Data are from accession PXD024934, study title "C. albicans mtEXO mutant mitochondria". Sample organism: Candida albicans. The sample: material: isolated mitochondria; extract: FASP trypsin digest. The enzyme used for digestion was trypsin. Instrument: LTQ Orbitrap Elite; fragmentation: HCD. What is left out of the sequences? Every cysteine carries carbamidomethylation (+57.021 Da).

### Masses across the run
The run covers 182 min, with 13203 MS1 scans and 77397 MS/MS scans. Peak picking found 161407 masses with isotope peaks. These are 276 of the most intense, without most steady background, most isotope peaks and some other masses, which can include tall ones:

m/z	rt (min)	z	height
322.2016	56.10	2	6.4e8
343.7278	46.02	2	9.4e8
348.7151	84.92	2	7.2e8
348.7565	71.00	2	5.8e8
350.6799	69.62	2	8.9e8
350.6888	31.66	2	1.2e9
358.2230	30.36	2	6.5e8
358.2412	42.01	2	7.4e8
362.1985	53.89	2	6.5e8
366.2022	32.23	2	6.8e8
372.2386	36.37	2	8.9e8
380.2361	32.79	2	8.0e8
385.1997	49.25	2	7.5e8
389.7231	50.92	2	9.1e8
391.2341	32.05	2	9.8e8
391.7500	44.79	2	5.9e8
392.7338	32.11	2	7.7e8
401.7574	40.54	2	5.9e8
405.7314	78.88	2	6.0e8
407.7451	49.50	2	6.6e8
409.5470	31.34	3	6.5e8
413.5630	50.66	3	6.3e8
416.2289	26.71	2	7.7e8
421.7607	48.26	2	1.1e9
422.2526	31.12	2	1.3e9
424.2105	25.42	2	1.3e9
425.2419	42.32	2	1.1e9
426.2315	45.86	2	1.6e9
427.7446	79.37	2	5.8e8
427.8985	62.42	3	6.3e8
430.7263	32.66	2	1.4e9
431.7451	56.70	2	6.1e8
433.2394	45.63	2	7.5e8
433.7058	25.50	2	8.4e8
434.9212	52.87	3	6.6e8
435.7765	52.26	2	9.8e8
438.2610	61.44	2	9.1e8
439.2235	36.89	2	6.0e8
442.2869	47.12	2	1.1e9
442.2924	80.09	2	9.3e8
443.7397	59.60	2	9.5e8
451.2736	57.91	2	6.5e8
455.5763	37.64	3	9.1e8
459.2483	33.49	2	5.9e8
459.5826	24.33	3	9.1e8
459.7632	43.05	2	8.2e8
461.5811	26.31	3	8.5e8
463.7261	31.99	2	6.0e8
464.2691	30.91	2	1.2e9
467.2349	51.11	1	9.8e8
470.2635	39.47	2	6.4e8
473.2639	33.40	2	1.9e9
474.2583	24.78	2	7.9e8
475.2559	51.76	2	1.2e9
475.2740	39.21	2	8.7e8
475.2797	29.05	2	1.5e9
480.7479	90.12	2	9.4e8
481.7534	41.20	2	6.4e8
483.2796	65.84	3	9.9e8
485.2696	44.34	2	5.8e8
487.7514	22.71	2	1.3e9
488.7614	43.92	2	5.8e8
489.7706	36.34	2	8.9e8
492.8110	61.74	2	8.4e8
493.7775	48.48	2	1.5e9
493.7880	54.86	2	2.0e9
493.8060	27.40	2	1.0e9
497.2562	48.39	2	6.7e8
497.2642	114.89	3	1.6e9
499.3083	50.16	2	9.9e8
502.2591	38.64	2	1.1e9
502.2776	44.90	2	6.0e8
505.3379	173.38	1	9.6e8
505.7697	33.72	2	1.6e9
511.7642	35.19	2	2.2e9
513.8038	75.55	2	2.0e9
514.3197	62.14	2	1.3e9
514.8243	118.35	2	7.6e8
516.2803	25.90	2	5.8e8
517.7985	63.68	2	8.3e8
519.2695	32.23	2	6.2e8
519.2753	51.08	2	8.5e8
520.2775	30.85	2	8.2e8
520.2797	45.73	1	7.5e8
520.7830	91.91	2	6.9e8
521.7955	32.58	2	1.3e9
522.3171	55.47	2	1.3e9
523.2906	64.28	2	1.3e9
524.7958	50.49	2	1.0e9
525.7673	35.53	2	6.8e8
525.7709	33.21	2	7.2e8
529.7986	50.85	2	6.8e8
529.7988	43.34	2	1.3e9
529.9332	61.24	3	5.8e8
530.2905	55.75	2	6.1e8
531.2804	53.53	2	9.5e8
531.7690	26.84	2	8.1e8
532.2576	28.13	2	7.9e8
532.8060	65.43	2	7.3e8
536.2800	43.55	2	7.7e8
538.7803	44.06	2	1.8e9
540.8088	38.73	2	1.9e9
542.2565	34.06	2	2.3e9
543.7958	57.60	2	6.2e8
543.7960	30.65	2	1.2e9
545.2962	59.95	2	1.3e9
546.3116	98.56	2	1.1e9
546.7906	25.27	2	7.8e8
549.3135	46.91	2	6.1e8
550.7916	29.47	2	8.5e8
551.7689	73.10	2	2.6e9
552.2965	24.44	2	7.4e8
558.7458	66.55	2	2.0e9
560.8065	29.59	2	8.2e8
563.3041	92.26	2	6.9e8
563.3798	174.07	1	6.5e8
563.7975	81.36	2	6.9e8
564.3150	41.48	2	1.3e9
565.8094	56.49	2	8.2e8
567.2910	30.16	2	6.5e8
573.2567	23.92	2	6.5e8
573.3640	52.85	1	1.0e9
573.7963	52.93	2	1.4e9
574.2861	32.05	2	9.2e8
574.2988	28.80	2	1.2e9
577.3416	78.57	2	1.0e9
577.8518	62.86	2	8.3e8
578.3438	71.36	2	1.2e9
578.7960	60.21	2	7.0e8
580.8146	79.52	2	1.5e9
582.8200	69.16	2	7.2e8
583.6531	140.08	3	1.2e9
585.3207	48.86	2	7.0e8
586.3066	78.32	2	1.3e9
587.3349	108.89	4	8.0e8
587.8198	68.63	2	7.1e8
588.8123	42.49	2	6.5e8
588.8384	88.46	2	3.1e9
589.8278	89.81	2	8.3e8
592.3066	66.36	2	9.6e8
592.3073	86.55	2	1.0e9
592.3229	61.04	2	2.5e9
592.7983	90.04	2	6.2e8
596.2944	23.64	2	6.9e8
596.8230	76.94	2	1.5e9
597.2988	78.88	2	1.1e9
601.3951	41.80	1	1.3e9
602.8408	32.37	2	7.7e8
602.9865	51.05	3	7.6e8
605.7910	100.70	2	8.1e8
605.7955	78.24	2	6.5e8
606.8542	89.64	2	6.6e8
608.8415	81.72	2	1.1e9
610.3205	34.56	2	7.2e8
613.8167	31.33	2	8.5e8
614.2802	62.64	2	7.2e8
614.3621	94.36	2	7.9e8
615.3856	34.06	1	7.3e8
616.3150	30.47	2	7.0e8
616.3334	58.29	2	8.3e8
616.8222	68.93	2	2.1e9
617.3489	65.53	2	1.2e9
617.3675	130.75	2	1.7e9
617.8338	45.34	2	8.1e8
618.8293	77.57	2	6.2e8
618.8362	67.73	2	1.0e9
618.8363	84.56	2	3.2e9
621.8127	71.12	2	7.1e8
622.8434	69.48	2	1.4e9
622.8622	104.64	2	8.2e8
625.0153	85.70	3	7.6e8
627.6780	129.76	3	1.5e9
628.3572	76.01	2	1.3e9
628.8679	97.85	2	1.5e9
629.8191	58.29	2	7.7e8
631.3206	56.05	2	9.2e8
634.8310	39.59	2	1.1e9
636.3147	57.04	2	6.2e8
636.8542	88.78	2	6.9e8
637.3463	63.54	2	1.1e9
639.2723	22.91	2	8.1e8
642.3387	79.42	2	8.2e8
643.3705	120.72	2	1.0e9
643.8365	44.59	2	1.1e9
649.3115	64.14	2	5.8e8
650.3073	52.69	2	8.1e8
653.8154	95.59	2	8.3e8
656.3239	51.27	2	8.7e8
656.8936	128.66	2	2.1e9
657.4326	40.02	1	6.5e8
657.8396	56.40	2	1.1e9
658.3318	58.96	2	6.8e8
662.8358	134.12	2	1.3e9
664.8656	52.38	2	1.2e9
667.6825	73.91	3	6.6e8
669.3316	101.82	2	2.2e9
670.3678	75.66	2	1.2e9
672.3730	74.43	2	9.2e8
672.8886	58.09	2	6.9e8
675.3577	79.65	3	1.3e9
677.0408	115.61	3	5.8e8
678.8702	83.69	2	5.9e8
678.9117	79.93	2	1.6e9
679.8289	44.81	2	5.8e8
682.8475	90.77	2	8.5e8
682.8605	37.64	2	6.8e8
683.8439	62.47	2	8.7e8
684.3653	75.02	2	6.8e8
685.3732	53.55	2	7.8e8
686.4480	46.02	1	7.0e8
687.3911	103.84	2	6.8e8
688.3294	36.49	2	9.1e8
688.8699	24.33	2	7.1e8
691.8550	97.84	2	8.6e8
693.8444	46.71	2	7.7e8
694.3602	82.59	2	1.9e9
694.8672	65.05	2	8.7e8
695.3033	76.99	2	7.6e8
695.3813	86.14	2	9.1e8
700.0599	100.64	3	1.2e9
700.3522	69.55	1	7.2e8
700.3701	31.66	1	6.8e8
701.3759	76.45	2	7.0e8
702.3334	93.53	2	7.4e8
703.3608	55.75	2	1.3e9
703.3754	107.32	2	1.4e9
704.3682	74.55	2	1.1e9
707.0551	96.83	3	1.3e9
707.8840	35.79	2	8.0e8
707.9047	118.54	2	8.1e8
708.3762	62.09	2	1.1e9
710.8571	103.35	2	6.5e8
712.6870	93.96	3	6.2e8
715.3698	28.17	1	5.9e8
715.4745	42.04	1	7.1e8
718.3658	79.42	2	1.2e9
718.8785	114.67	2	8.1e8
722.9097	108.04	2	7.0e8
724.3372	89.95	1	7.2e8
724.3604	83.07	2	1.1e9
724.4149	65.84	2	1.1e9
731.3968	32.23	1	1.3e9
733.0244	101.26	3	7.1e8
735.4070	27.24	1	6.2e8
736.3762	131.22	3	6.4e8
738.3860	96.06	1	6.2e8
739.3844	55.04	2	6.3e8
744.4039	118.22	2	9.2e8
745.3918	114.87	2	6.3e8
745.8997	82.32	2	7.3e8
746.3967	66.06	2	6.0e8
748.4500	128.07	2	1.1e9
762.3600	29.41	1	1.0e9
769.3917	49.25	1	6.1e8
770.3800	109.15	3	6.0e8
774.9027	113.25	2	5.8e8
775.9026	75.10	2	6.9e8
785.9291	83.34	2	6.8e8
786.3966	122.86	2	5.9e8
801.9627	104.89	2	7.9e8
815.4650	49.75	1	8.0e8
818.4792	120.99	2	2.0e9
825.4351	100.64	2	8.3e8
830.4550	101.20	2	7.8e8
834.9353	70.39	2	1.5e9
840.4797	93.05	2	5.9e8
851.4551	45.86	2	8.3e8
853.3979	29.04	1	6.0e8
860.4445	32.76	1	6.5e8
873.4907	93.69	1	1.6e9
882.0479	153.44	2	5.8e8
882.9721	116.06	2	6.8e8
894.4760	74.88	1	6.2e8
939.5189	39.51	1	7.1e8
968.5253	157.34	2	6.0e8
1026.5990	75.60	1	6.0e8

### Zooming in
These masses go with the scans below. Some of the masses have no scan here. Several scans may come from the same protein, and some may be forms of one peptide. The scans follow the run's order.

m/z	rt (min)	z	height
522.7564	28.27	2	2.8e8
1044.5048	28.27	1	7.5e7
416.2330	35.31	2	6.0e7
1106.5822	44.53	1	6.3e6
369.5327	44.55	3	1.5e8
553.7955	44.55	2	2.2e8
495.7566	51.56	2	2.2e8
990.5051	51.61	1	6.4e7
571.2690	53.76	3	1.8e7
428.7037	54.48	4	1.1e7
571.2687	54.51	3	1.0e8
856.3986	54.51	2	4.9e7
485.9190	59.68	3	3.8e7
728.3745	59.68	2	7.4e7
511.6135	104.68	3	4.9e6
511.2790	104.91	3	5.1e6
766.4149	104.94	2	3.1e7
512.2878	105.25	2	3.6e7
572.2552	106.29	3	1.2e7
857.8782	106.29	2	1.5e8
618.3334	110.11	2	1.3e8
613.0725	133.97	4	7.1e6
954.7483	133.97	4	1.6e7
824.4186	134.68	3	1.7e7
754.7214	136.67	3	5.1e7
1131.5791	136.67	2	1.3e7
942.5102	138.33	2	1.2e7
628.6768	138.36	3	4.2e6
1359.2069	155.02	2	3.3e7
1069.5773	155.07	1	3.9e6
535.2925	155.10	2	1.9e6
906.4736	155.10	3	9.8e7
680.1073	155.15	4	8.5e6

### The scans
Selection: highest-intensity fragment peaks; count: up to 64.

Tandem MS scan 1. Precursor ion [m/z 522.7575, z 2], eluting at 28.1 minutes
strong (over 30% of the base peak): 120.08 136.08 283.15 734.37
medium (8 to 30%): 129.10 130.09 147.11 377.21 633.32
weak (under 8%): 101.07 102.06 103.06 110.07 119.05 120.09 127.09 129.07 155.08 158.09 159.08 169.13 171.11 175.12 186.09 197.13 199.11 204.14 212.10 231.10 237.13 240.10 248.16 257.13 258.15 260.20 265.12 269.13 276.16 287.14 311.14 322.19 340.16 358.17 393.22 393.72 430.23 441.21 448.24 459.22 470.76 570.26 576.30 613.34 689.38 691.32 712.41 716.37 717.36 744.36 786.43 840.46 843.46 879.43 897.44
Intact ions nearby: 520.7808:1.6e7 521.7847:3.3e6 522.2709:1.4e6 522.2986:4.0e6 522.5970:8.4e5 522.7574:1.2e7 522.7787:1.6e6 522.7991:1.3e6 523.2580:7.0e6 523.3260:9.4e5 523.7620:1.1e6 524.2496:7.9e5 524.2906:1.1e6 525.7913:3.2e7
Candidate peptides:
  FYTGQATEK [confident, 99%]
Protein: NADH dehydrogenase [ubiquinone] flavoprotein 1, mitochondrial (NDH51, Q59TD5)
Labelled peaks:
147.11	y1
276.16	y2
377.21	y3
448.24	y4
576.30	y5
633.32	y6
734.37	y7
897.44	y8
311.14	b2
129.10	y1-H2O
130.09	y1-NH3
258.15	y2-H2O
430.23	y4-H2O
716.37	y7-H2O
879.43	y8-H2O
283.15	a2
158.09	internal GQ-CO
159.08	internal TG
186.09	internal GQ
231.10	internal TE
237.13	internal YT-CO
257.13	internal GQA
265.12	internal YT
269.13	internal TGQ-H2O
287.14	internal TGQ
358.17	internal TGQA
101.07	imm(Q)
102.06	imm(E)
120.08	imm(F)
136.08	imm(Y)

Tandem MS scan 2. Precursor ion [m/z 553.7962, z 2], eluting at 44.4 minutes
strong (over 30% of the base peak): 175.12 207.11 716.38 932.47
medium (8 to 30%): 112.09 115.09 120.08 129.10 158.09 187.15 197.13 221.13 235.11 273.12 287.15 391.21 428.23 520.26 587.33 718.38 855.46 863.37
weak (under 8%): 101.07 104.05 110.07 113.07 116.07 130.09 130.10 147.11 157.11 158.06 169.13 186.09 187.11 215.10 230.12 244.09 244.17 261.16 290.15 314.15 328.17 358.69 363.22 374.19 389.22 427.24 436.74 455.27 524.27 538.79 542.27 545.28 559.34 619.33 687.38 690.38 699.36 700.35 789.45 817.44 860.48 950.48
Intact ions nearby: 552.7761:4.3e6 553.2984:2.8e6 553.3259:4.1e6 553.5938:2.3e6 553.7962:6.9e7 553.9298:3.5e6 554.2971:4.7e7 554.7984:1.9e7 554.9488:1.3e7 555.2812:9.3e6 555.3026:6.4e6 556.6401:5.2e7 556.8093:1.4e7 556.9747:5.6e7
Candidate peptides:
  SFRPVMVDR [confident, 99%]
Protein: NADH dehydrogenase [ubiquinone] flavoprotein 1, mitochondrial (NDH51, Q59TD5)
Labelled peaks:
175.12	y1
290.15	y2
389.22	y3
520.26	y4
619.33	y5
716.38	y6
358.69	y6++
436.74	y7++
235.11	b2
391.21	b3
587.33	b5
718.38	b6
817.44	b7
932.47	b8
157.11	y1-H2O
158.09	y1-NH3
273.12	y2-NH3
699.36	y6-NH3
855.46	y7-NH3
428.23	y7-NH3++
374.19	b3-NH3
207.11	a2
363.22	a3
559.34	a5
690.38	a6
789.45	a7
545.28	parent-NH3++
169.13	internal PV-CO
187.11	internal VD-CO
197.13	internal PV
215.10	internal VD
328.17	internal PVM
427.24	internal PVMV
542.27	internal PVMVD
104.05	imm(M)
112.09	imm(R-NH3)
120.08	imm(F)

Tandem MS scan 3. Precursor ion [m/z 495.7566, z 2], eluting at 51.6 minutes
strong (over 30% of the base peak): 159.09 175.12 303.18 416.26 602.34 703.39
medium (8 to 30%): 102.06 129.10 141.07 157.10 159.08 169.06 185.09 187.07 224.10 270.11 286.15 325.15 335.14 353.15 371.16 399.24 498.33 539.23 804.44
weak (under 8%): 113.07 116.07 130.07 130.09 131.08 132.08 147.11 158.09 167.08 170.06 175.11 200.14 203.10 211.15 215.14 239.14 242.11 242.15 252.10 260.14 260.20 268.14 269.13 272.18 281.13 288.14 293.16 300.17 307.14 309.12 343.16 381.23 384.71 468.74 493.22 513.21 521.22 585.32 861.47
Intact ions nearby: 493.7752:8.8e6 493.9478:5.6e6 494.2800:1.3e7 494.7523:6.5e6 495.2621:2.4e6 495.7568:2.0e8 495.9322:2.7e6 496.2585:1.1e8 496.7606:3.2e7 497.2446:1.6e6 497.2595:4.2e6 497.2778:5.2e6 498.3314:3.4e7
Candidate peptides:
  EGTTWLQR [confident, 99%]
Protein: NADH dehydrogenase [ubiquinone] flavoprotein 1, mitochondrial (NDH51, Q59TD5)
Labelled peaks:
175.12	y1
303.18	y2
416.26	y3
602.34	y4
703.39	y5
804.44	y6
861.47	y7
187.07	b2
158.09	y1-NH3
286.15	y2-NH3
399.24	y3-NH3
585.32	y4-NH3
293.16	y4-NH3++
169.06	b2-H2O
270.11	b3-H2O
371.16	b4-H2O
102.06	a1
159.08	a2
175.11	internal TT-CO
185.09	internal TT-H2O
203.10	internal TT
242.15	internal LQ
272.18	internal WL-CO
300.17	internal WL
159.09	imm(W)

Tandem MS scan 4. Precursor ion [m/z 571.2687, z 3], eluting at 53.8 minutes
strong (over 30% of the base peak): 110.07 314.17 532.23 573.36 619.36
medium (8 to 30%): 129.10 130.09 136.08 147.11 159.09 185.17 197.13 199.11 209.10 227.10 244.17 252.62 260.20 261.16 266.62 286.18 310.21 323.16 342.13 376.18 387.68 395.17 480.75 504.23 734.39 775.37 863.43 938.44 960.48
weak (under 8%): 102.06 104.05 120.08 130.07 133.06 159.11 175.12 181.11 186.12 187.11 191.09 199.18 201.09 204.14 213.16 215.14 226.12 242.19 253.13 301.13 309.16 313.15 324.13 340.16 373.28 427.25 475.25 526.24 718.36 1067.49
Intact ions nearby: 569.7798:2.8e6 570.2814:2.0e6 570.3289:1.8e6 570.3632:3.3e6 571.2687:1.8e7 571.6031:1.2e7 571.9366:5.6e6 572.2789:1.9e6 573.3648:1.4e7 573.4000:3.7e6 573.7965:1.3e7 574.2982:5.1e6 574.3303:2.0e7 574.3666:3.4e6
Candidate peptides:
  HAGEHLEYGGWVDGGK [confident, 99%]
Protein: NADH dehydrogenase [ubiquinone] flavoprotein 1, mitochondrial (NDH51, Q59TD5)
Labelled peaks:
147.11	y1
204.14	y2
261.16	y3
376.18	y4
475.25	y5
718.36	y7
775.37	y8
938.44	y9
1067.49	y10
209.10	b2
395.17	b4
532.23	b5
266.62	b5++
323.16	b6++
387.68	b7++
526.24	b10++
129.10	y1-H2O
130.09	y1-NH3
186.12	y2-H2O
187.11	y2-NH3
181.11	a2
504.23	a5
301.13	internal GGW
324.13	internal GEH
102.06	imm(E)
110.07	imm(H)
136.08	imm(Y)
159.09	imm(W)

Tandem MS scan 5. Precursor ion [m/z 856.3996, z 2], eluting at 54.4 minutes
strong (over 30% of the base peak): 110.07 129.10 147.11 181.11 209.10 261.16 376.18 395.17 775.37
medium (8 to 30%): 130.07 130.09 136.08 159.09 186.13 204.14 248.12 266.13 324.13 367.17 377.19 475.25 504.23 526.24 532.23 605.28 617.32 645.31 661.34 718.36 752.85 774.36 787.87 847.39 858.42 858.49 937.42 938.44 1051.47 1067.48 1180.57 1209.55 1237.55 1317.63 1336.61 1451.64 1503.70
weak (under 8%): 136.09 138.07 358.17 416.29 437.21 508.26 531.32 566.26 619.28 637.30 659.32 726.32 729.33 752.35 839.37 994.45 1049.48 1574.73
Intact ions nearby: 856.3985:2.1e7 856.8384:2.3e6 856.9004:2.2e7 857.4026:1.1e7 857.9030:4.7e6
The same neutral mass as scan 4, in a different charge state. Recurring here: scan 4's y2, y3, y4, y5, y7, y8, y9 and y10.
Candidate peptides:
  HAGEHLEYGGWVDGGK [confident, 99%]
Protein: NADH dehydrogenase [ubiquinone] flavoprotein 1, mitochondrial (NDH51, Q59TD5)
Labelled peaks:
147.11	y1
204.14	y2
261.16	y3
376.18	y4
475.25	y5
661.34	y6
718.36	y7
775.37	y8
938.44	y9
1067.48	y10
1180.57	y11
1317.63	y12
659.32	y12++
1503.70	y14
752.35	y14++
1574.73	y15
787.87	y15++
209.10	b2
266.13	b3
395.17	b4
532.23	b5
645.31	b6
774.36	b7
937.42	b8
994.45	b9
1051.47	b10
526.24	b10++
1237.55	b11
619.28	b11++
1336.61	b12
1451.64	b13
726.32	b13++
129.10	y1-H2O
130.09	y1-NH3
186.13	y2-H2O
358.17	y4-H2O
1049.48	y10-H2O
248.12	b3-H2O
181.11	a2
367.17	a4
504.23	a5
617.32	a6
1209.55	a11
847.39	parent-H2O++
324.13	internal GEH
437.21	internal GEHL
110.07	imm(H)
136.08	imm(Y)
159.09	imm(W)
752.85	y14++ isotope

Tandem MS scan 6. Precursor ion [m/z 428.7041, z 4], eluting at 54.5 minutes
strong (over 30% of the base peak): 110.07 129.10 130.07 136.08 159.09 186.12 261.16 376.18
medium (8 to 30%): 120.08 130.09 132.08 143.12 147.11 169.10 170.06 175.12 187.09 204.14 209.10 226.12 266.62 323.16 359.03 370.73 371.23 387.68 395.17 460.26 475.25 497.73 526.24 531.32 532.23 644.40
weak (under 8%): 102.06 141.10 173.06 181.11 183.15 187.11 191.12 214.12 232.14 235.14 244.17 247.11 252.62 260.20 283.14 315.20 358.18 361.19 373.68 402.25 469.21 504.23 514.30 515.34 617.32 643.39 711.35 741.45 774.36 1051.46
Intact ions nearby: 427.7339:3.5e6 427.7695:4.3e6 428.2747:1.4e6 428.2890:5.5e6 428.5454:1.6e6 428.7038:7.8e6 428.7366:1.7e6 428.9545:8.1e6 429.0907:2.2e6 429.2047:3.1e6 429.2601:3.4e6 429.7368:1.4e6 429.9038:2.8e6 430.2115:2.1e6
The same neutral mass as scan 5, at another charge and at about the same time. Recurring here: scan 5's b7, b10, b10++, y1, y2, y3, y4 and y5.
Candidate peptides:
  HAGEHLEYGGWVDGGK [confident, 99%]
Protein: NADH dehydrogenase [ubiquinone] flavoprotein 1, mitochondrial (NDH51, Q59TD5)
Labelled peaks:
147.11	y1
204.14	y2
261.16	y3
376.18	y4
475.25	y5
209.10	b2
395.17	b4
532.23	b5
266.62	b5++
323.16	b6++
774.36	b7
387.68	b7++
469.21	b8++
497.73	b9++
1051.46	b10
526.24	b10++
129.10	y1-H2O
130.09	y1-NH3
186.12	y2-H2O
187.11	y2-NH3
358.18	y4-H2O
181.11	a2
504.23	a5
173.06	internal DG
102.06	imm(E)
110.07	imm(H)
136.08	imm(Y)
159.09	imm(W)

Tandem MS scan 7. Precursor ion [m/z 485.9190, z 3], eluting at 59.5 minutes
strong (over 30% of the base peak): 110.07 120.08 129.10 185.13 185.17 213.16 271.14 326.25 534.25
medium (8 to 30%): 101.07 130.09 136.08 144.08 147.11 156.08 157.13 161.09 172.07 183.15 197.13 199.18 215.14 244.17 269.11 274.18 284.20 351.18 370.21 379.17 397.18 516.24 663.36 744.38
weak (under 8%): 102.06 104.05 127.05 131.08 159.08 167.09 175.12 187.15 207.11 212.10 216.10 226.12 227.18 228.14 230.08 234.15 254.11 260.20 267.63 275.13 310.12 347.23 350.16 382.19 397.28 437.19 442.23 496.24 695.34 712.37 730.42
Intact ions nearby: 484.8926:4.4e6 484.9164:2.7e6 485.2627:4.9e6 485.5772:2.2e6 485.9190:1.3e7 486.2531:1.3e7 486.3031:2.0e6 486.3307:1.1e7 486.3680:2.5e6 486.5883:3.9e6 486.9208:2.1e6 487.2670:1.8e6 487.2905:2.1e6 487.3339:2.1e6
Candidate peptides:
  NGVVIDNPLPSGHH [confident, 99%]
Protein: NADH dehydrogenase [ubiquinone] flavoprotein 1, mitochondrial (NDH51, Q59TD5)
Labelled peaks:
156.08	y1
350.16	y3
534.25	y5
267.63	y5++
744.38	y7
172.07	b2
271.14	b3
370.21	b4
712.37	b7
275.13	y2-H2O
516.24	y5-H2O
254.11	b3-NH3
695.34	b7-NH3
144.08	a2
379.17	internal PSGH
442.23	internal VIDN
110.07	imm(H)

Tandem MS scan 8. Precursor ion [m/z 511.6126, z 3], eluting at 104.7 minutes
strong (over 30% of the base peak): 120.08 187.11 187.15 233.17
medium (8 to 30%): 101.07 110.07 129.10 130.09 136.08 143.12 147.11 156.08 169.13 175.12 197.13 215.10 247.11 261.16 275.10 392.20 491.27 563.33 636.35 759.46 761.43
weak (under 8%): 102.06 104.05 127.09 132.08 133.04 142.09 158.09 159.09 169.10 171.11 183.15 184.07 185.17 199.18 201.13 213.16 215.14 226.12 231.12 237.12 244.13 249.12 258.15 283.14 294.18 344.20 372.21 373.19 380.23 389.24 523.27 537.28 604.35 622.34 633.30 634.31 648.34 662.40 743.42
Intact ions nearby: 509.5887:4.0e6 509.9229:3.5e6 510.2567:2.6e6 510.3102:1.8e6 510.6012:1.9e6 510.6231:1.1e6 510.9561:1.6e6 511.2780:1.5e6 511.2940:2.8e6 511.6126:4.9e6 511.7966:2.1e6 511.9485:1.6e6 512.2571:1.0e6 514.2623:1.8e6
Candidate peptides:
  DVGSGLGTAAVIVMNK picked at isotope +1 [probable, 90%]
Protein: NADH dehydrogenase [ubiquinone] flavoprotein 1, mitochondrial (NDH51, Q59TD5)
Labelled peaks:
147.11	y1
261.16	y2
392.20	y3
491.27	y4
604.35	y5
215.10	b2
129.10	y1-H2O
130.09	y1-NH3
622.34	y13-NH3++
187.11	a2
244.13	a3
104.05	imm(M)

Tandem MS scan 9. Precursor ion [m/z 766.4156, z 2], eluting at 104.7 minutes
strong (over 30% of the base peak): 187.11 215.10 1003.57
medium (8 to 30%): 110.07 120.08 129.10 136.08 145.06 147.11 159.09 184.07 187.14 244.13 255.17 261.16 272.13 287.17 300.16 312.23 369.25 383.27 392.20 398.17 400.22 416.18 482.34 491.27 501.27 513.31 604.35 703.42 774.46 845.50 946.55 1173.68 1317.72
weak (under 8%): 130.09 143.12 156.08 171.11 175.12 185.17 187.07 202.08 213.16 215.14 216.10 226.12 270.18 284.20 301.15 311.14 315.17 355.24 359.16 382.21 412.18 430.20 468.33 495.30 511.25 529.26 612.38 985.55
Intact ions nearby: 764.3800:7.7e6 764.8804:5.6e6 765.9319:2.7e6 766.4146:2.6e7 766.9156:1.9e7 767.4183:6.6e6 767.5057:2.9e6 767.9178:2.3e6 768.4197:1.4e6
Candidate peptides:
  DVGSGLGTAAVIVMNK [confident, 99%]
Protein: NADH dehydrogenase [ubiquinone] flavoprotein 1, mitochondrial (NDH51, Q59TD5)
Labelled peaks:
147.11	y1
261.16	y2
392.20	y3
491.27	y4
604.35	y5
703.42	y6
774.46	y7
845.50	y8
946.55	y9
1003.57	y10
1173.68	y12
1317.72	y14
215.10	b2
272.13	b3
359.16	b4
416.18	b5
529.26	b6
129.10	y1-H2O
130.09	y1-NH3
985.55	y10-H2O
398.17	b5-H2O
511.25	b6-H2O
187.11	a2
244.13	a3
501.27	a6
143.12	internal GL-CO
145.06	internal GS
171.11	internal GL
184.07	internal GSG-H2O
185.17	internal VI-CO
202.08	internal GSG
213.16	internal VI
284.20	internal AVI
301.15	internal VGSG
312.23	internal VIV
315.17	internal GSGL
355.24	internal AAVI
383.27	internal AVIV

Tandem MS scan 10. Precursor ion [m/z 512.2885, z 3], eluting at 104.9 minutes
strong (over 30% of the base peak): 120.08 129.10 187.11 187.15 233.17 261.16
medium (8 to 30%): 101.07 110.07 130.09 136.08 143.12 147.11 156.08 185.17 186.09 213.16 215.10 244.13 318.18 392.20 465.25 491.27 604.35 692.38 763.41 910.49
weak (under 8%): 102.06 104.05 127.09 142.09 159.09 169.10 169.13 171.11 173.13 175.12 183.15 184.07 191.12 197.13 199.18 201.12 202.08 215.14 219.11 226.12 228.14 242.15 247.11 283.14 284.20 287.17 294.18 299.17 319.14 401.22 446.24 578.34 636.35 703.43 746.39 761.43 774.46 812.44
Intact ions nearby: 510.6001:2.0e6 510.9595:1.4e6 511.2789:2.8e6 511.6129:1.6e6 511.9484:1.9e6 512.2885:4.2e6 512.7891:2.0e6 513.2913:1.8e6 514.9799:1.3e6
Candidate peptides:
  DVGSGLGTAAVIVMNK picked at isotope +3 [probable, 90%]
Protein: NADH dehydrogenase [ubiquinone] flavoprotein 1, mitochondrial (NDH51, Q59TD5)
Labelled peaks:
147.11	y1
261.16	y2
392.20	y3
491.27	y4
604.35	y5
703.43	y6
774.46	y7
215.10	b2
129.10	y1-H2O
130.09	y1-NH3
578.34	y12-H2O++
187.11	a2
244.13	a3
184.07	internal GSG-H2O
202.08	internal GSG
228.14	internal GLG
242.15	internal AAV
284.20	internal AVI
104.05	imm(M)

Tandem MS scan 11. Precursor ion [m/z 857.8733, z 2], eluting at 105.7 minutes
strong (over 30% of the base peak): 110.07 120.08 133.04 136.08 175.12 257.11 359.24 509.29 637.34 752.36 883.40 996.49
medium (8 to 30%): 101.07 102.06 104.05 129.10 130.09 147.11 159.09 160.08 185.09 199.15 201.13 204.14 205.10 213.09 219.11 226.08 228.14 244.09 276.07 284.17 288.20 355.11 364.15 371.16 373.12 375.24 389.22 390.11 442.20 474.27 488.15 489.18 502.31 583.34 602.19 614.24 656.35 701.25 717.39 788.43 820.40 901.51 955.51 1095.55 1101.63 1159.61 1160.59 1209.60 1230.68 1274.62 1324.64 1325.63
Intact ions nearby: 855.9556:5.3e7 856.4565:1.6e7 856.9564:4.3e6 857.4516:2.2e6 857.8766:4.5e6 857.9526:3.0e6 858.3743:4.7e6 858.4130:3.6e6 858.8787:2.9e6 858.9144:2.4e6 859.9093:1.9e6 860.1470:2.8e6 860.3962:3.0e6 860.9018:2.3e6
Candidate peptides:
  ETCDNVLMDYDALR [probable, 90%]
Protein: NADH dehydrogenase [ubiquinone] flavoprotein 1, mitochondrial (NDH51, Q59TD5)
Labelled peaks:
175.12	y1
288.20	y2
359.24	y3
474.27	y4
637.34	y5
752.36	y6
883.40	y7
996.49	y8
1095.55	y9
1209.60	y10
1324.64	y11
213.09	b2-H2O
373.12	b3-H2O
488.15	b4-H2O
602.19	b5-H2O
102.06	a1
276.07	internal CD
390.11	internal CDN
104.05	imm(M)
133.04	imm(C(cam))
136.08	imm(Y)
1325.63	y11 isotope
Further peaks fit a co-eluting peptide: LNEQESLIALNDSLR [z=2] - b2 228.14, y3 375.24, y7 788.43, y8 901.51, y10 1101.63, y11 1230.68

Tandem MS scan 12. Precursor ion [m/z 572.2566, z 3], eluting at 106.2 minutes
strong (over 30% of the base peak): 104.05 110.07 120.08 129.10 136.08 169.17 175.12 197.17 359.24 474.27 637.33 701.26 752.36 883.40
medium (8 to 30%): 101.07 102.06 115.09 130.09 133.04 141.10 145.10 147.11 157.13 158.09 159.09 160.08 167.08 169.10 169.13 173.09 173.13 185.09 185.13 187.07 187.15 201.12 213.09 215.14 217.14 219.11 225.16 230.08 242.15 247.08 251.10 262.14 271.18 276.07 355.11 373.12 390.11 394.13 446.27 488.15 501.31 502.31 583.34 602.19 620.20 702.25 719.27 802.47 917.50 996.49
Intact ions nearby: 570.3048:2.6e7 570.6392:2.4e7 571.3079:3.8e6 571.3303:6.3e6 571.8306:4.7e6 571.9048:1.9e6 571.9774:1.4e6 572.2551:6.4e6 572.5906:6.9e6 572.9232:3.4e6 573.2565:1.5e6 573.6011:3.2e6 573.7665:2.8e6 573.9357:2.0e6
Same neutral mass as scan 11, in a different charge state and at about the same time. Recurring here: scan 11's y1, y3, y4, y5, y6, y7 and y8.
Candidate peptides:
  ETCDNVLMDYDALR [confident, 99%]
Protein: NADH dehydrogenase [ubiquinone] flavoprotein 1, mitochondrial (NDH51, Q59TD5)
Labelled peaks:
175.12	y1
359.24	y3
474.27	y4
637.33	y5
752.36	y6
883.40	y7
996.49	y8
620.20	b5
719.27	b6
158.09	y1-NH3
271.18	y2-NH3
213.09	b2-H2O
373.12	b3-H2O
488.15	b4-H2O
602.19	b5-H2O
701.26	b6-H2O
702.25	b6-NH3
102.06	a1
157.13	internal AL-CO
185.13	internal AL
187.07	internal DA
230.08	internal DN
247.08	internal MD
276.07	internal CD
390.11	internal CDN
394.13	internal DYD
104.05	imm(M)
133.04	imm(C(cam))
136.08	imm(Y)

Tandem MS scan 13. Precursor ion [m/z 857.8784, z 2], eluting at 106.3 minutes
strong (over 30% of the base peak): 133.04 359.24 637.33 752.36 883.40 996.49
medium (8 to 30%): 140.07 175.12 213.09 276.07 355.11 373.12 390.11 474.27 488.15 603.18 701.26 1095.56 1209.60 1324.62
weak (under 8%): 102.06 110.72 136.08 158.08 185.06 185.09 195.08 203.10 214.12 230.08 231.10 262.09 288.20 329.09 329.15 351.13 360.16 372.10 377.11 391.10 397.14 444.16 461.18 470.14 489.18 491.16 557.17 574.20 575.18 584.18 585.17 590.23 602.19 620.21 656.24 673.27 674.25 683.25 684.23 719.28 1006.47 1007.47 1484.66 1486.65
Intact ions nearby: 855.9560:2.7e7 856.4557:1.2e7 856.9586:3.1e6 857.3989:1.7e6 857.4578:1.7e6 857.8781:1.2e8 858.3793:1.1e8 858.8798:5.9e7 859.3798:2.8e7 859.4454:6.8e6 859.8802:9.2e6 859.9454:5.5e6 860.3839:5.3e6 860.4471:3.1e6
Same neutral mass as scan 12, at another charge and at about the same time. Shared peaks include that scan's b6, y1, y3, y4, y5, y6, y7 and y8.
Candidate peptides:
  ETCDNVLMDYDALR [confident, 99%]
Protein: NADH dehydrogenase [ubiquinone] flavoprotein 1, mitochondrial (NDH51, Q59TD5)
Labelled peaks:
175.12	y1
288.20	y2
359.24	y3
474.27	y4
637.33	y5
752.36	y6
883.40	y7
996.49	y8
1095.56	y9
1209.60	y10
1324.62	y11
1484.66	y12
231.10	b2
620.21	b5
719.28	b6
213.09	b2-H2O
373.12	b3-H2O
488.15	b4-H2O
602.19	b5-H2O
603.18	b5-NH3
701.26	b6-H2O
102.06	a1
203.10	a2
214.12	internal NV
230.08	internal DN
262.09	internal TC
276.07	internal CD
329.15	internal DNV
360.16	internal LMD
377.11	internal TCD
390.11	internal CDN
491.16	internal TCDN
133.04	imm(C(cam))
136.08	imm(Y)

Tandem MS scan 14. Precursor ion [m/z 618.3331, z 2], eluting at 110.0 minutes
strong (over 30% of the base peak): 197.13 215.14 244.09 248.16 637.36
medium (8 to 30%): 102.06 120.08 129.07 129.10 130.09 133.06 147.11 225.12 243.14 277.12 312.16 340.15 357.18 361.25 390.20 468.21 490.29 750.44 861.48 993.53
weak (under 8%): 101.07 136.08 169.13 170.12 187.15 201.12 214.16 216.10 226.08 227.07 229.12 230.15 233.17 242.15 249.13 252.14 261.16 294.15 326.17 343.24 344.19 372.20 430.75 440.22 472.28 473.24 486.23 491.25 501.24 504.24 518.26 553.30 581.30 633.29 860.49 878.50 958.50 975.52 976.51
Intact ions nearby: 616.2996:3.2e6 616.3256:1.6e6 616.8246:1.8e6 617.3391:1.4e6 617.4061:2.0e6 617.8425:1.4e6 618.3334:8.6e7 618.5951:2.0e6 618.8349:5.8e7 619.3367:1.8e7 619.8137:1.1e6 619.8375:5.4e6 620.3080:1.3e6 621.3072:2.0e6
Candidate peptides:
  EIDQIFELTK [confident, 99%]
Protein: NADH dehydrogenase [ubiquinone] flavoprotein 1, mitochondrial (NDH51, Q59TD5)
Labelled peaks:
147.11	y1
248.16	y2
361.25	y3
490.29	y4
637.36	y5
750.44	y6
878.50	y7
993.53	y8
243.14	b2
486.23	b4
129.10	y1-H2O
130.09	y1-NH3
230.15	y2-H2O
343.24	y3-H2O
472.28	y4-H2O
860.49	y7-H2O
861.48	y7-NH3
430.75	y7-H2O++
975.52	y8-H2O
225.12	b2-H2O
340.15	b3-H2O
468.21	b4-H2O
581.30	b5-H2O
102.06	a1
215.14	a2
201.12	internal ID-CO
214.16	internal QI-CO
216.10	internal DQ-CO
229.12	internal ID
233.17	internal IF-CO
242.15	internal QI
244.09	internal DQ
249.13	internal FE-CO
261.16	internal IF
277.12	internal FE
357.18	internal IDQ
372.20	internal IFE-H2O
390.20	internal IFE
491.25	internal FELT
518.26	internal QIFE
101.07	imm(Q)
120.08	imm(F)

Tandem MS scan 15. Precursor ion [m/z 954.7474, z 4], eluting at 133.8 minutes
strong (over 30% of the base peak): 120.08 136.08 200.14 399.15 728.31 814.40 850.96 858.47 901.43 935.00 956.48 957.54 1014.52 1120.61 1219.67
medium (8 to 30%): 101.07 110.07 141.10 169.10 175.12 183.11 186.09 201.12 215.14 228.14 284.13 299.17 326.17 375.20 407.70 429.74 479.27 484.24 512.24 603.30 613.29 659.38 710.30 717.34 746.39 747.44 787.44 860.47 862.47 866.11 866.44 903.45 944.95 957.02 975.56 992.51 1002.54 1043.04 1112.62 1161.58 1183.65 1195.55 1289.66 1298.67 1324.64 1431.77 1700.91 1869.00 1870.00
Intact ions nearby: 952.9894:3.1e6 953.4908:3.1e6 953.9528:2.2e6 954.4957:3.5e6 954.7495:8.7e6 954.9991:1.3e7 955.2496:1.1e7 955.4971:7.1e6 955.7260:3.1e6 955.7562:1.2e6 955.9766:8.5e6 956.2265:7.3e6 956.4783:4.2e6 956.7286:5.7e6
Candidate peptides: unidentified

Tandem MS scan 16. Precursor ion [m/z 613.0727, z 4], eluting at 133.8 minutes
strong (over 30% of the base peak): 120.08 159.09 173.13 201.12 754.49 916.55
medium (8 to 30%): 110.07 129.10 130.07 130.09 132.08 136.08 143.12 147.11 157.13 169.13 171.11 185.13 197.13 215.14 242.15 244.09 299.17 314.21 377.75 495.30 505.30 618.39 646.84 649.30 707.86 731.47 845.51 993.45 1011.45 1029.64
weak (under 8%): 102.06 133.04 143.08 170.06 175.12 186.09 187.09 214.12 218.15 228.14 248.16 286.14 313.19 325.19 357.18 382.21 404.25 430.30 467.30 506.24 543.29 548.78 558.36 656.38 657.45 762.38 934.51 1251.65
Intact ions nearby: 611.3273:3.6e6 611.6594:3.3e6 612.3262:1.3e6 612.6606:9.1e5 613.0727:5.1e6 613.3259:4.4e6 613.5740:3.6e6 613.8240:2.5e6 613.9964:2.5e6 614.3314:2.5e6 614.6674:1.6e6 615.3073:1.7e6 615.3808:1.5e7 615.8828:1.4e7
Candidate peptides:
  EIEGHTICALGDAAAWPVQGLIK [possible, 60%]
  none of these [possible, 40%]
Protein: NADH dehydrogenase [ubiquinone] flavoprotein 1, mitochondrial (NDH51, Q59TD5), if the peptide is right
Labelled peaks:
147.11	y1
430.30	y4
558.36	y5
754.49	y7
377.75	y7++
506.24	b9++
129.10	y1-H2O
130.09	y1-NH3
649.30	b6-H2O
762.38	b7-H2O
993.45	b9-H2O
102.06	a1
215.14	a2
214.12	internal AAA
242.15	internal ALG
244.09	internal GDA
286.14	internal LGD
299.17	internal QGL
325.19	internal PVQ
357.18	internal ALGD
382.21	internal PVQG
495.30	internal PVQGL
110.07	imm(H)
133.04	imm(C(cam))
159.09	imm(W)

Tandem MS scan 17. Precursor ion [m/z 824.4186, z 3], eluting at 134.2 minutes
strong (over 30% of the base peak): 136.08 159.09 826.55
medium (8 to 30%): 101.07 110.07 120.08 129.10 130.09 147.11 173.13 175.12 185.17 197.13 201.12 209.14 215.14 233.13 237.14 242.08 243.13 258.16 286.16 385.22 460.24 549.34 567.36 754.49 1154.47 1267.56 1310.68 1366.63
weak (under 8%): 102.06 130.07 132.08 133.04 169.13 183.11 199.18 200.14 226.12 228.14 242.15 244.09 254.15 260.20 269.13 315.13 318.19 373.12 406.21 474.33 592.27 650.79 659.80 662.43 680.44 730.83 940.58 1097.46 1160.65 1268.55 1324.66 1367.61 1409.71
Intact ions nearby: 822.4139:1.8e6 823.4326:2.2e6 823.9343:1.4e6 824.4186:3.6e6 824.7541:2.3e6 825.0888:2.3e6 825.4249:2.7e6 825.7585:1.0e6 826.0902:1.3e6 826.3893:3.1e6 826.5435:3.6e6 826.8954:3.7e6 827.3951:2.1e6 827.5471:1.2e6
Candidate peptides:
  EIEGHTICALGDAAAWPVQGLIK + a sodium ion in place of a proton (+21.982 Da) (site open) [possible, 40%]
  none of these [possible, 60%]
Protein: NADH dehydrogenase [ubiquinone] flavoprotein 1, mitochondrial (NDH51, Q59TD5), if the peptide is right
Labelled peaks:
147.11	y1
260.20	y2
754.49	y7
940.58	y8
243.13	b2
659.80	b12++
730.83	b14++
129.10	y1-H2O
130.09	y1-NH3
650.79	b12-H2O++
102.06	a1
215.14	a2
242.15	internal ALG
101.07	imm(Q)
110.07	imm(H)
133.04	imm(C(cam))
159.09	imm(W)

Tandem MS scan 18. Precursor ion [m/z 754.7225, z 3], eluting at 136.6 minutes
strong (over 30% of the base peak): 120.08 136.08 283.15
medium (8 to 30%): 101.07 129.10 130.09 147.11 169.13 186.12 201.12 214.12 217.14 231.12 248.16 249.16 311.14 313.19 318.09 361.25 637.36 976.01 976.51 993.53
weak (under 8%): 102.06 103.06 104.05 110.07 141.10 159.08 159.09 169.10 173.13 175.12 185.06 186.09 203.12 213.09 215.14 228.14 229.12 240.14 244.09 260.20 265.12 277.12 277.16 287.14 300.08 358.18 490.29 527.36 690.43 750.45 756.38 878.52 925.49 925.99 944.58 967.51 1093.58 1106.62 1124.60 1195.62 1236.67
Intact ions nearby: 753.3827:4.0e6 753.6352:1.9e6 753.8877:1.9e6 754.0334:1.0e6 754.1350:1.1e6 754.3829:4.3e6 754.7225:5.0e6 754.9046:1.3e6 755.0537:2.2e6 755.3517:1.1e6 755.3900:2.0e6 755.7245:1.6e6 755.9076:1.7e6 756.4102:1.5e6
Candidate peptides:
  FYTGQATEKEIDQIFELTK picked at isotope +1 [confident, 99%]
Protein: NADH dehydrogenase [ubiquinone] flavoprotein 1, mitochondrial (NDH51, Q59TD5)
Labelled peaks:
147.11	y1
248.16	y2
361.25	y3
490.29	y4
637.36	y5
750.45	y6
993.53	y8
1106.62	y9
925.49	y16++
976.01	y17++
311.14	b2
129.10	y1-H2O
130.09	y1-NH3
976.51	y8-NH3
967.51	y17-NH3++
283.15	a2
159.08	internal TG
186.09	internal GQ
201.12	internal ID-CO
215.14	internal LT
229.12	internal ID
244.09	internal DQ
265.12	internal YT
277.12	internal FE
287.14	internal TGQ
358.18	internal TGQA
101.07	imm(Q)
102.06	imm(E)
120.08	imm(F)
136.08	imm(Y)
925.99	y16++ isotope

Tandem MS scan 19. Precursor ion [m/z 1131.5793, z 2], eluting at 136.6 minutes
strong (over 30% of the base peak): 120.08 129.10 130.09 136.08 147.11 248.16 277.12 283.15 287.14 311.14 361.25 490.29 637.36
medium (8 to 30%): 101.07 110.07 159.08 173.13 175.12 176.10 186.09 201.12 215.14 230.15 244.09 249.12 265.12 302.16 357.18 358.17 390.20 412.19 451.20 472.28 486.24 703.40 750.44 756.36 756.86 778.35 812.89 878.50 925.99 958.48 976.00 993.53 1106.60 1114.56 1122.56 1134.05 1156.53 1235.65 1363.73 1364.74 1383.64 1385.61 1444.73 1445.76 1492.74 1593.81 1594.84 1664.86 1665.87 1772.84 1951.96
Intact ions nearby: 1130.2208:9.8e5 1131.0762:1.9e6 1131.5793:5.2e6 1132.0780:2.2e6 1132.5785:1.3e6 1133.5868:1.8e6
Candidate peptides:
  FYTGQATEKEIDQIFELTK picked at isotope +1 [confident, 99%]
Protein: NADH dehydrogenase [ubiquinone] flavoprotein 1, mitochondrial (NDH51, Q59TD5)
Labelled peaks:
147.11	y1
248.16	y2
361.25	y3
490.29	y4
637.36	y5
750.44	y6
878.50	y7
993.53	y8
1106.60	y9
1235.65	y10
1363.73	y11
1593.81	y13
1664.86	y14
976.00	y17++
311.14	b2
412.19	b3
1383.64	b12
756.36	b13++
812.89	b14++
129.10	y1-H2O
130.09	y1-NH3
230.15	y2-H2O
472.28	y4-H2O
451.20	b4-H2O
283.15	a2
1122.56	parent-NH3++
159.08	internal TG
186.09	internal GQ
215.14	internal LT
244.09	internal DQ
249.12	internal FE-CO
265.12	internal YT
277.12	internal FE
287.14	internal TGQ
357.18	internal IDQ
358.17	internal TGQA
390.20	internal IFE
101.07	imm(Q)
120.08	imm(F)
136.08	imm(Y)
756.86	b13++ isotope
1364.74	y11 isotope
1665.87	y14 isotope

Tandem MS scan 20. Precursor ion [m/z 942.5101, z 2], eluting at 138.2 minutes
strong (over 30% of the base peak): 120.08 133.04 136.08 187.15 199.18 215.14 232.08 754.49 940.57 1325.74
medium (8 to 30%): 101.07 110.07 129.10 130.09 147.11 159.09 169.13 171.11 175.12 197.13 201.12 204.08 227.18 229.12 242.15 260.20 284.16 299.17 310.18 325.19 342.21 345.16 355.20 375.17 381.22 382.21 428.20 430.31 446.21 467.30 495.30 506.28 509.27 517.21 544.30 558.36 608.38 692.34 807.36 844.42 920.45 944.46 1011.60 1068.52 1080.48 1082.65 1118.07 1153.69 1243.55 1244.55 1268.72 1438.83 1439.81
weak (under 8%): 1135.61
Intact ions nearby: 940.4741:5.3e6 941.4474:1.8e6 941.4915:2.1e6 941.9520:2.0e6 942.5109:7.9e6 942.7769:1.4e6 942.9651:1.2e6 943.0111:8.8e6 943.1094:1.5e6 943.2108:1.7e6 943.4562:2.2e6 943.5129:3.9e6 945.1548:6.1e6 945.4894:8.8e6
Candidate peptides:
  TICALGDAAAWPVQGLIK [confident, 99%]
Protein: NADH dehydrogenase [ubiquinone] flavoprotein 1, mitochondrial (NDH51, Q59TD5)
Labelled peaks:
147.11	y1
260.20	y2
430.31	y4
558.36	y5
754.49	y7
940.57	y8
1011.60	y9
1082.65	y10
1153.69	y11
1325.74	y13
215.14	b2
375.17	b3
446.21	b4
944.46	b10
129.10	y1-H2O
130.09	y1-NH3
197.13	b2-H2O
428.20	b4-H2O
187.15	a2
171.11	internal LG
199.18	internal LI-CO
204.08	internal CA-CO
227.18	internal LI
232.08	internal CA
242.15	internal ALG
299.17	internal QGL
325.19	internal PVQ
345.16	internal ICA
382.21	internal PVQG
495.30	internal PVQGL
608.38	internal PVQGLI
101.07	imm(Q)
133.04	imm(C(cam))
159.09	imm(W)

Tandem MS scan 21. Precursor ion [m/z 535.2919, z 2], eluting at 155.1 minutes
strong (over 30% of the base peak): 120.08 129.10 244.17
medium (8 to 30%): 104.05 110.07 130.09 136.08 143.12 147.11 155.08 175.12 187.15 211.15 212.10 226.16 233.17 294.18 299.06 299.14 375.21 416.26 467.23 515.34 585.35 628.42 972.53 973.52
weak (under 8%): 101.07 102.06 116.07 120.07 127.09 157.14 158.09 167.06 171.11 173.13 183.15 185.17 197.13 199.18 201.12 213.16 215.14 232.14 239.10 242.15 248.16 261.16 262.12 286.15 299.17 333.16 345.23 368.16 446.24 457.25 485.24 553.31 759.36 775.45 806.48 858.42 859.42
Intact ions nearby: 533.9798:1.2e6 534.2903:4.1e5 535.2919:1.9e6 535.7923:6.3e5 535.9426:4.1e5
Candidate peptides:
  PGGSSVPIMPK [confident, 99%]
Protein: NADH dehydrogenase [ubiquinone] flavoprotein 1, mitochondrial (NDH51, Q59TD5)
Labelled peaks:
147.11	y1
244.17	y2
375.21	y3
585.35	y5
972.53	y10
155.08	b2
212.10	b3
299.14	b4
485.24	b6
129.10	y1-H2O
130.09	y1-NH3
226.16	y2-H2O
368.16	b5-H2O
467.23	b6-H2O
127.09	a2
457.25	a6
104.05	imm(M)

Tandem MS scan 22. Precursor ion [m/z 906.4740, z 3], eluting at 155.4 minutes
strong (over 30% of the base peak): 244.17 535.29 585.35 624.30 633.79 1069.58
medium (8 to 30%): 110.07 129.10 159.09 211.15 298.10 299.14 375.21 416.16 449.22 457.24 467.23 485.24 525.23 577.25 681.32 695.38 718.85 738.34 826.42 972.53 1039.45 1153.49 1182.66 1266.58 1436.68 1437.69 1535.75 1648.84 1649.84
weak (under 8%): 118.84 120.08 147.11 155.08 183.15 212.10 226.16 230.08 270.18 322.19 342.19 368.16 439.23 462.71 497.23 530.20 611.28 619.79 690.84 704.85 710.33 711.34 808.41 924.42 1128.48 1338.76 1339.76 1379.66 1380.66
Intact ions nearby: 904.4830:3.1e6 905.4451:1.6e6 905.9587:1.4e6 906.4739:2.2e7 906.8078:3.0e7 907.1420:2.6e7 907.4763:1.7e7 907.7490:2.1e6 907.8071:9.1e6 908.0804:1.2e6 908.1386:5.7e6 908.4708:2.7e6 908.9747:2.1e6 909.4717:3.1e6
Relative to scan 21, the neutral mass is about 1647.83 Da heavier. The two peak together, so the shorter may have broken off the longer in the ion source. Recurring here: that scan's y1, y2, y3, y5 and y10.
Candidate peptides:
  HCGGIVGGWDNLLGVIPGGSSVPIMPK [confident, 99%]
Protein: NADH dehydrogenase [ubiquinone] flavoprotein 1, mitochondrial (NDH51, Q59TD5)
Labelled peaks:
147.11	y1
244.17	y2
375.21	y3
585.35	y5
972.53	y10
1069.58	y11
535.29	y11++
1182.66	y12
1338.76	y14
298.10	b2
525.23	b5
624.30	b6
681.32	b7
738.34	b8
924.42	b9
462.71	b9++
1039.45	b10
1153.49	b11
577.25	b11++
1266.58	b12
633.79	b12++
1379.66	b13
1436.68	b14
718.85	b14++
1535.75	b15
1648.84	b16
129.10	y1-H2O
226.16	y2-H2O
710.33	b14-NH3++
497.23	a5
155.08	internal PG
183.15	internal IP-CO
211.15	internal IP
212.10	internal PGG
230.08	internal DN
270.18	internal GIV
299.14	internal PGGS
342.19	internal PIM
416.16	internal WDN
485.24	internal PGGSSV
110.07	imm(H)
159.09	imm(W)
1339.76	y14 isotope
1380.66	b13 isotope
1437.69	b14 isotope
1649.84	b16 isotope

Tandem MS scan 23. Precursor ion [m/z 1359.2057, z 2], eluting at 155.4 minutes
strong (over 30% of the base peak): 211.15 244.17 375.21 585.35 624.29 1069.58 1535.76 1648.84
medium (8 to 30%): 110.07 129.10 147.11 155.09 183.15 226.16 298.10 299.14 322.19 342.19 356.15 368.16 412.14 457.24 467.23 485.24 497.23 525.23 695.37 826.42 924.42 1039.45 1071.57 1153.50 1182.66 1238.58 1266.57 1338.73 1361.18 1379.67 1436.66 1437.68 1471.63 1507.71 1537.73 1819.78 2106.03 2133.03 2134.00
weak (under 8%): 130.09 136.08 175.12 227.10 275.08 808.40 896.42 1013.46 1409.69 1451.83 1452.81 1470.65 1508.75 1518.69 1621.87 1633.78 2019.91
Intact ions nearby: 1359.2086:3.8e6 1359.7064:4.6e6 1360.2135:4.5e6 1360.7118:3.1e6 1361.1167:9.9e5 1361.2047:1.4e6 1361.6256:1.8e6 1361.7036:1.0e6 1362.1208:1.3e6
The same neutral mass as scan 22, at another charge and at about the same time. Shared peaks include scan 22's b16, y1, y2, y3, y5, y11, y12 and y14.
Candidate peptides:
  HCGGIVGGWDNLLGVIPGGSSVPIMPK [confident, 99%]
Protein: NADH dehydrogenase [ubiquinone] flavoprotein 1, mitochondrial (NDH51, Q59TD5)
Labelled peaks:
147.11	y1
244.17	y2
375.21	y3
585.35	y5
1069.58	y11
1182.66	y12
1338.73	y14
1451.83	y15
298.10	b2
412.14	b4
525.23	b5
624.29	b6
924.42	b9
1039.45	b10
1153.50	b11
1266.57	b12
1379.67	b13
1436.66	b14
1535.76	b15
1648.84	b16
129.10	y1-H2O
130.09	y1-NH3
226.16	y2-H2O
497.23	a5
1238.58	a12
183.15	internal IP-CO
211.15	internal IP
275.08	internal CGG
299.14	internal PGGS
342.19	internal PIM
485.24	internal PGGSSV
110.07	imm(H)

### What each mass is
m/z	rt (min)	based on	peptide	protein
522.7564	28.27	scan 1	FYTGQATEK	NDH51
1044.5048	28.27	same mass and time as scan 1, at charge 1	FYTGQATEK	NDH51
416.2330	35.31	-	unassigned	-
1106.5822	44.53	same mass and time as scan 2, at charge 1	SFRPVMVDR	NDH51
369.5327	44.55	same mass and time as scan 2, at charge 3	SFRPVMVDR	NDH51
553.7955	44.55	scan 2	SFRPVMVDR	NDH51
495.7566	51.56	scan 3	EGTTWLQR	NDH51
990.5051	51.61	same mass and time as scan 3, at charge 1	EGTTWLQR	NDH51
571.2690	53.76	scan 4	HAGEHLEYGGWVDGGK	NDH51
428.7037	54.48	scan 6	HAGEHLEYGGWVDGGK	NDH51
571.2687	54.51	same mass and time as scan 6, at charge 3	HAGEHLEYGGWVDGGK	NDH51
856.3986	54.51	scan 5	HAGEHLEYGGWVDGGK	NDH51
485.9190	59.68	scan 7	NGVVIDNPLPSGHH	NDH51
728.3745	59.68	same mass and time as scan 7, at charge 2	NGVVIDNPLPSGHH	NDH51
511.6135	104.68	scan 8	DVGSGLGTAAVIVMNK picked at isotope +1	NDH51
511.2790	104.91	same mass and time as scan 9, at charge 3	DVGSGLGTAAVIVMNK	NDH51
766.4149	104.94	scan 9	DVGSGLGTAAVIVMNK	NDH51
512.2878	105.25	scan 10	DVGSGLGTAAVIVMNK picked at isotope +3	NDH51
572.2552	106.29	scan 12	ETCDNVLMDYDALR	NDH51
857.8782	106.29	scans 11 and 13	ETCDNVLMDYDALR	NDH51
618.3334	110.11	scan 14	EIDQIFELTK	NDH51
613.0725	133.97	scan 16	EIEGHTICALGDAAAWPVQGLIK (uncertain)	NDH51, if the peptide is right
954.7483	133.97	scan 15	unassigned	-
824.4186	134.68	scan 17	EIEGHTICALGDAAAWPVQGLIK, carrying a sodium ion in place of a proton (+21.982 Da) at an undetermined site (only a guess)	NDH51, if the peptide is right
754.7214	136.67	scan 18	FYTGQATEKEIDQIFELTK picked at isotope +1	NDH51
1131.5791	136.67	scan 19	FYTGQATEKEIDQIFELTK picked at isotope +1	NDH51
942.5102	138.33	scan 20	TICALGDAAAWPVQGLIK	NDH51
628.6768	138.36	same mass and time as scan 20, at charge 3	TICALGDAAAWPVQGLIK	NDH51
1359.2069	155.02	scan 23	HCGGIVGGWDNLLGVIPGGSSVPIMPK	NDH51
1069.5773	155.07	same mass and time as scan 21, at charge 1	PGGSSVPIMPK	NDH51
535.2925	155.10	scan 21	PGGSSVPIMPK	NDH51
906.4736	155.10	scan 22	HCGGIVGGWDNLLGVIPGGSSVPIMPK	NDH51
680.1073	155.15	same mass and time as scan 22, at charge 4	HCGGIVGGWDNLLGVIPGGSSVPIMPK	NDH51

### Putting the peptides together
- Scans 1, 2, 3, 4, 5, 6, 7, 8, 9, 10, 11, 12, 13, 14, 18, 19, 20, 21, 22 and 23: 12 peptides of NADH dehydrogenase [ubiquinone] flavoprotein 1, mitochondrial (NDH51, Q59TD5). These scans cover residues 305-361, 389-396, 401-419, 425-451, 459-474 and 477-490 of its 490 residues. Scans 16 and 17 may belong here too.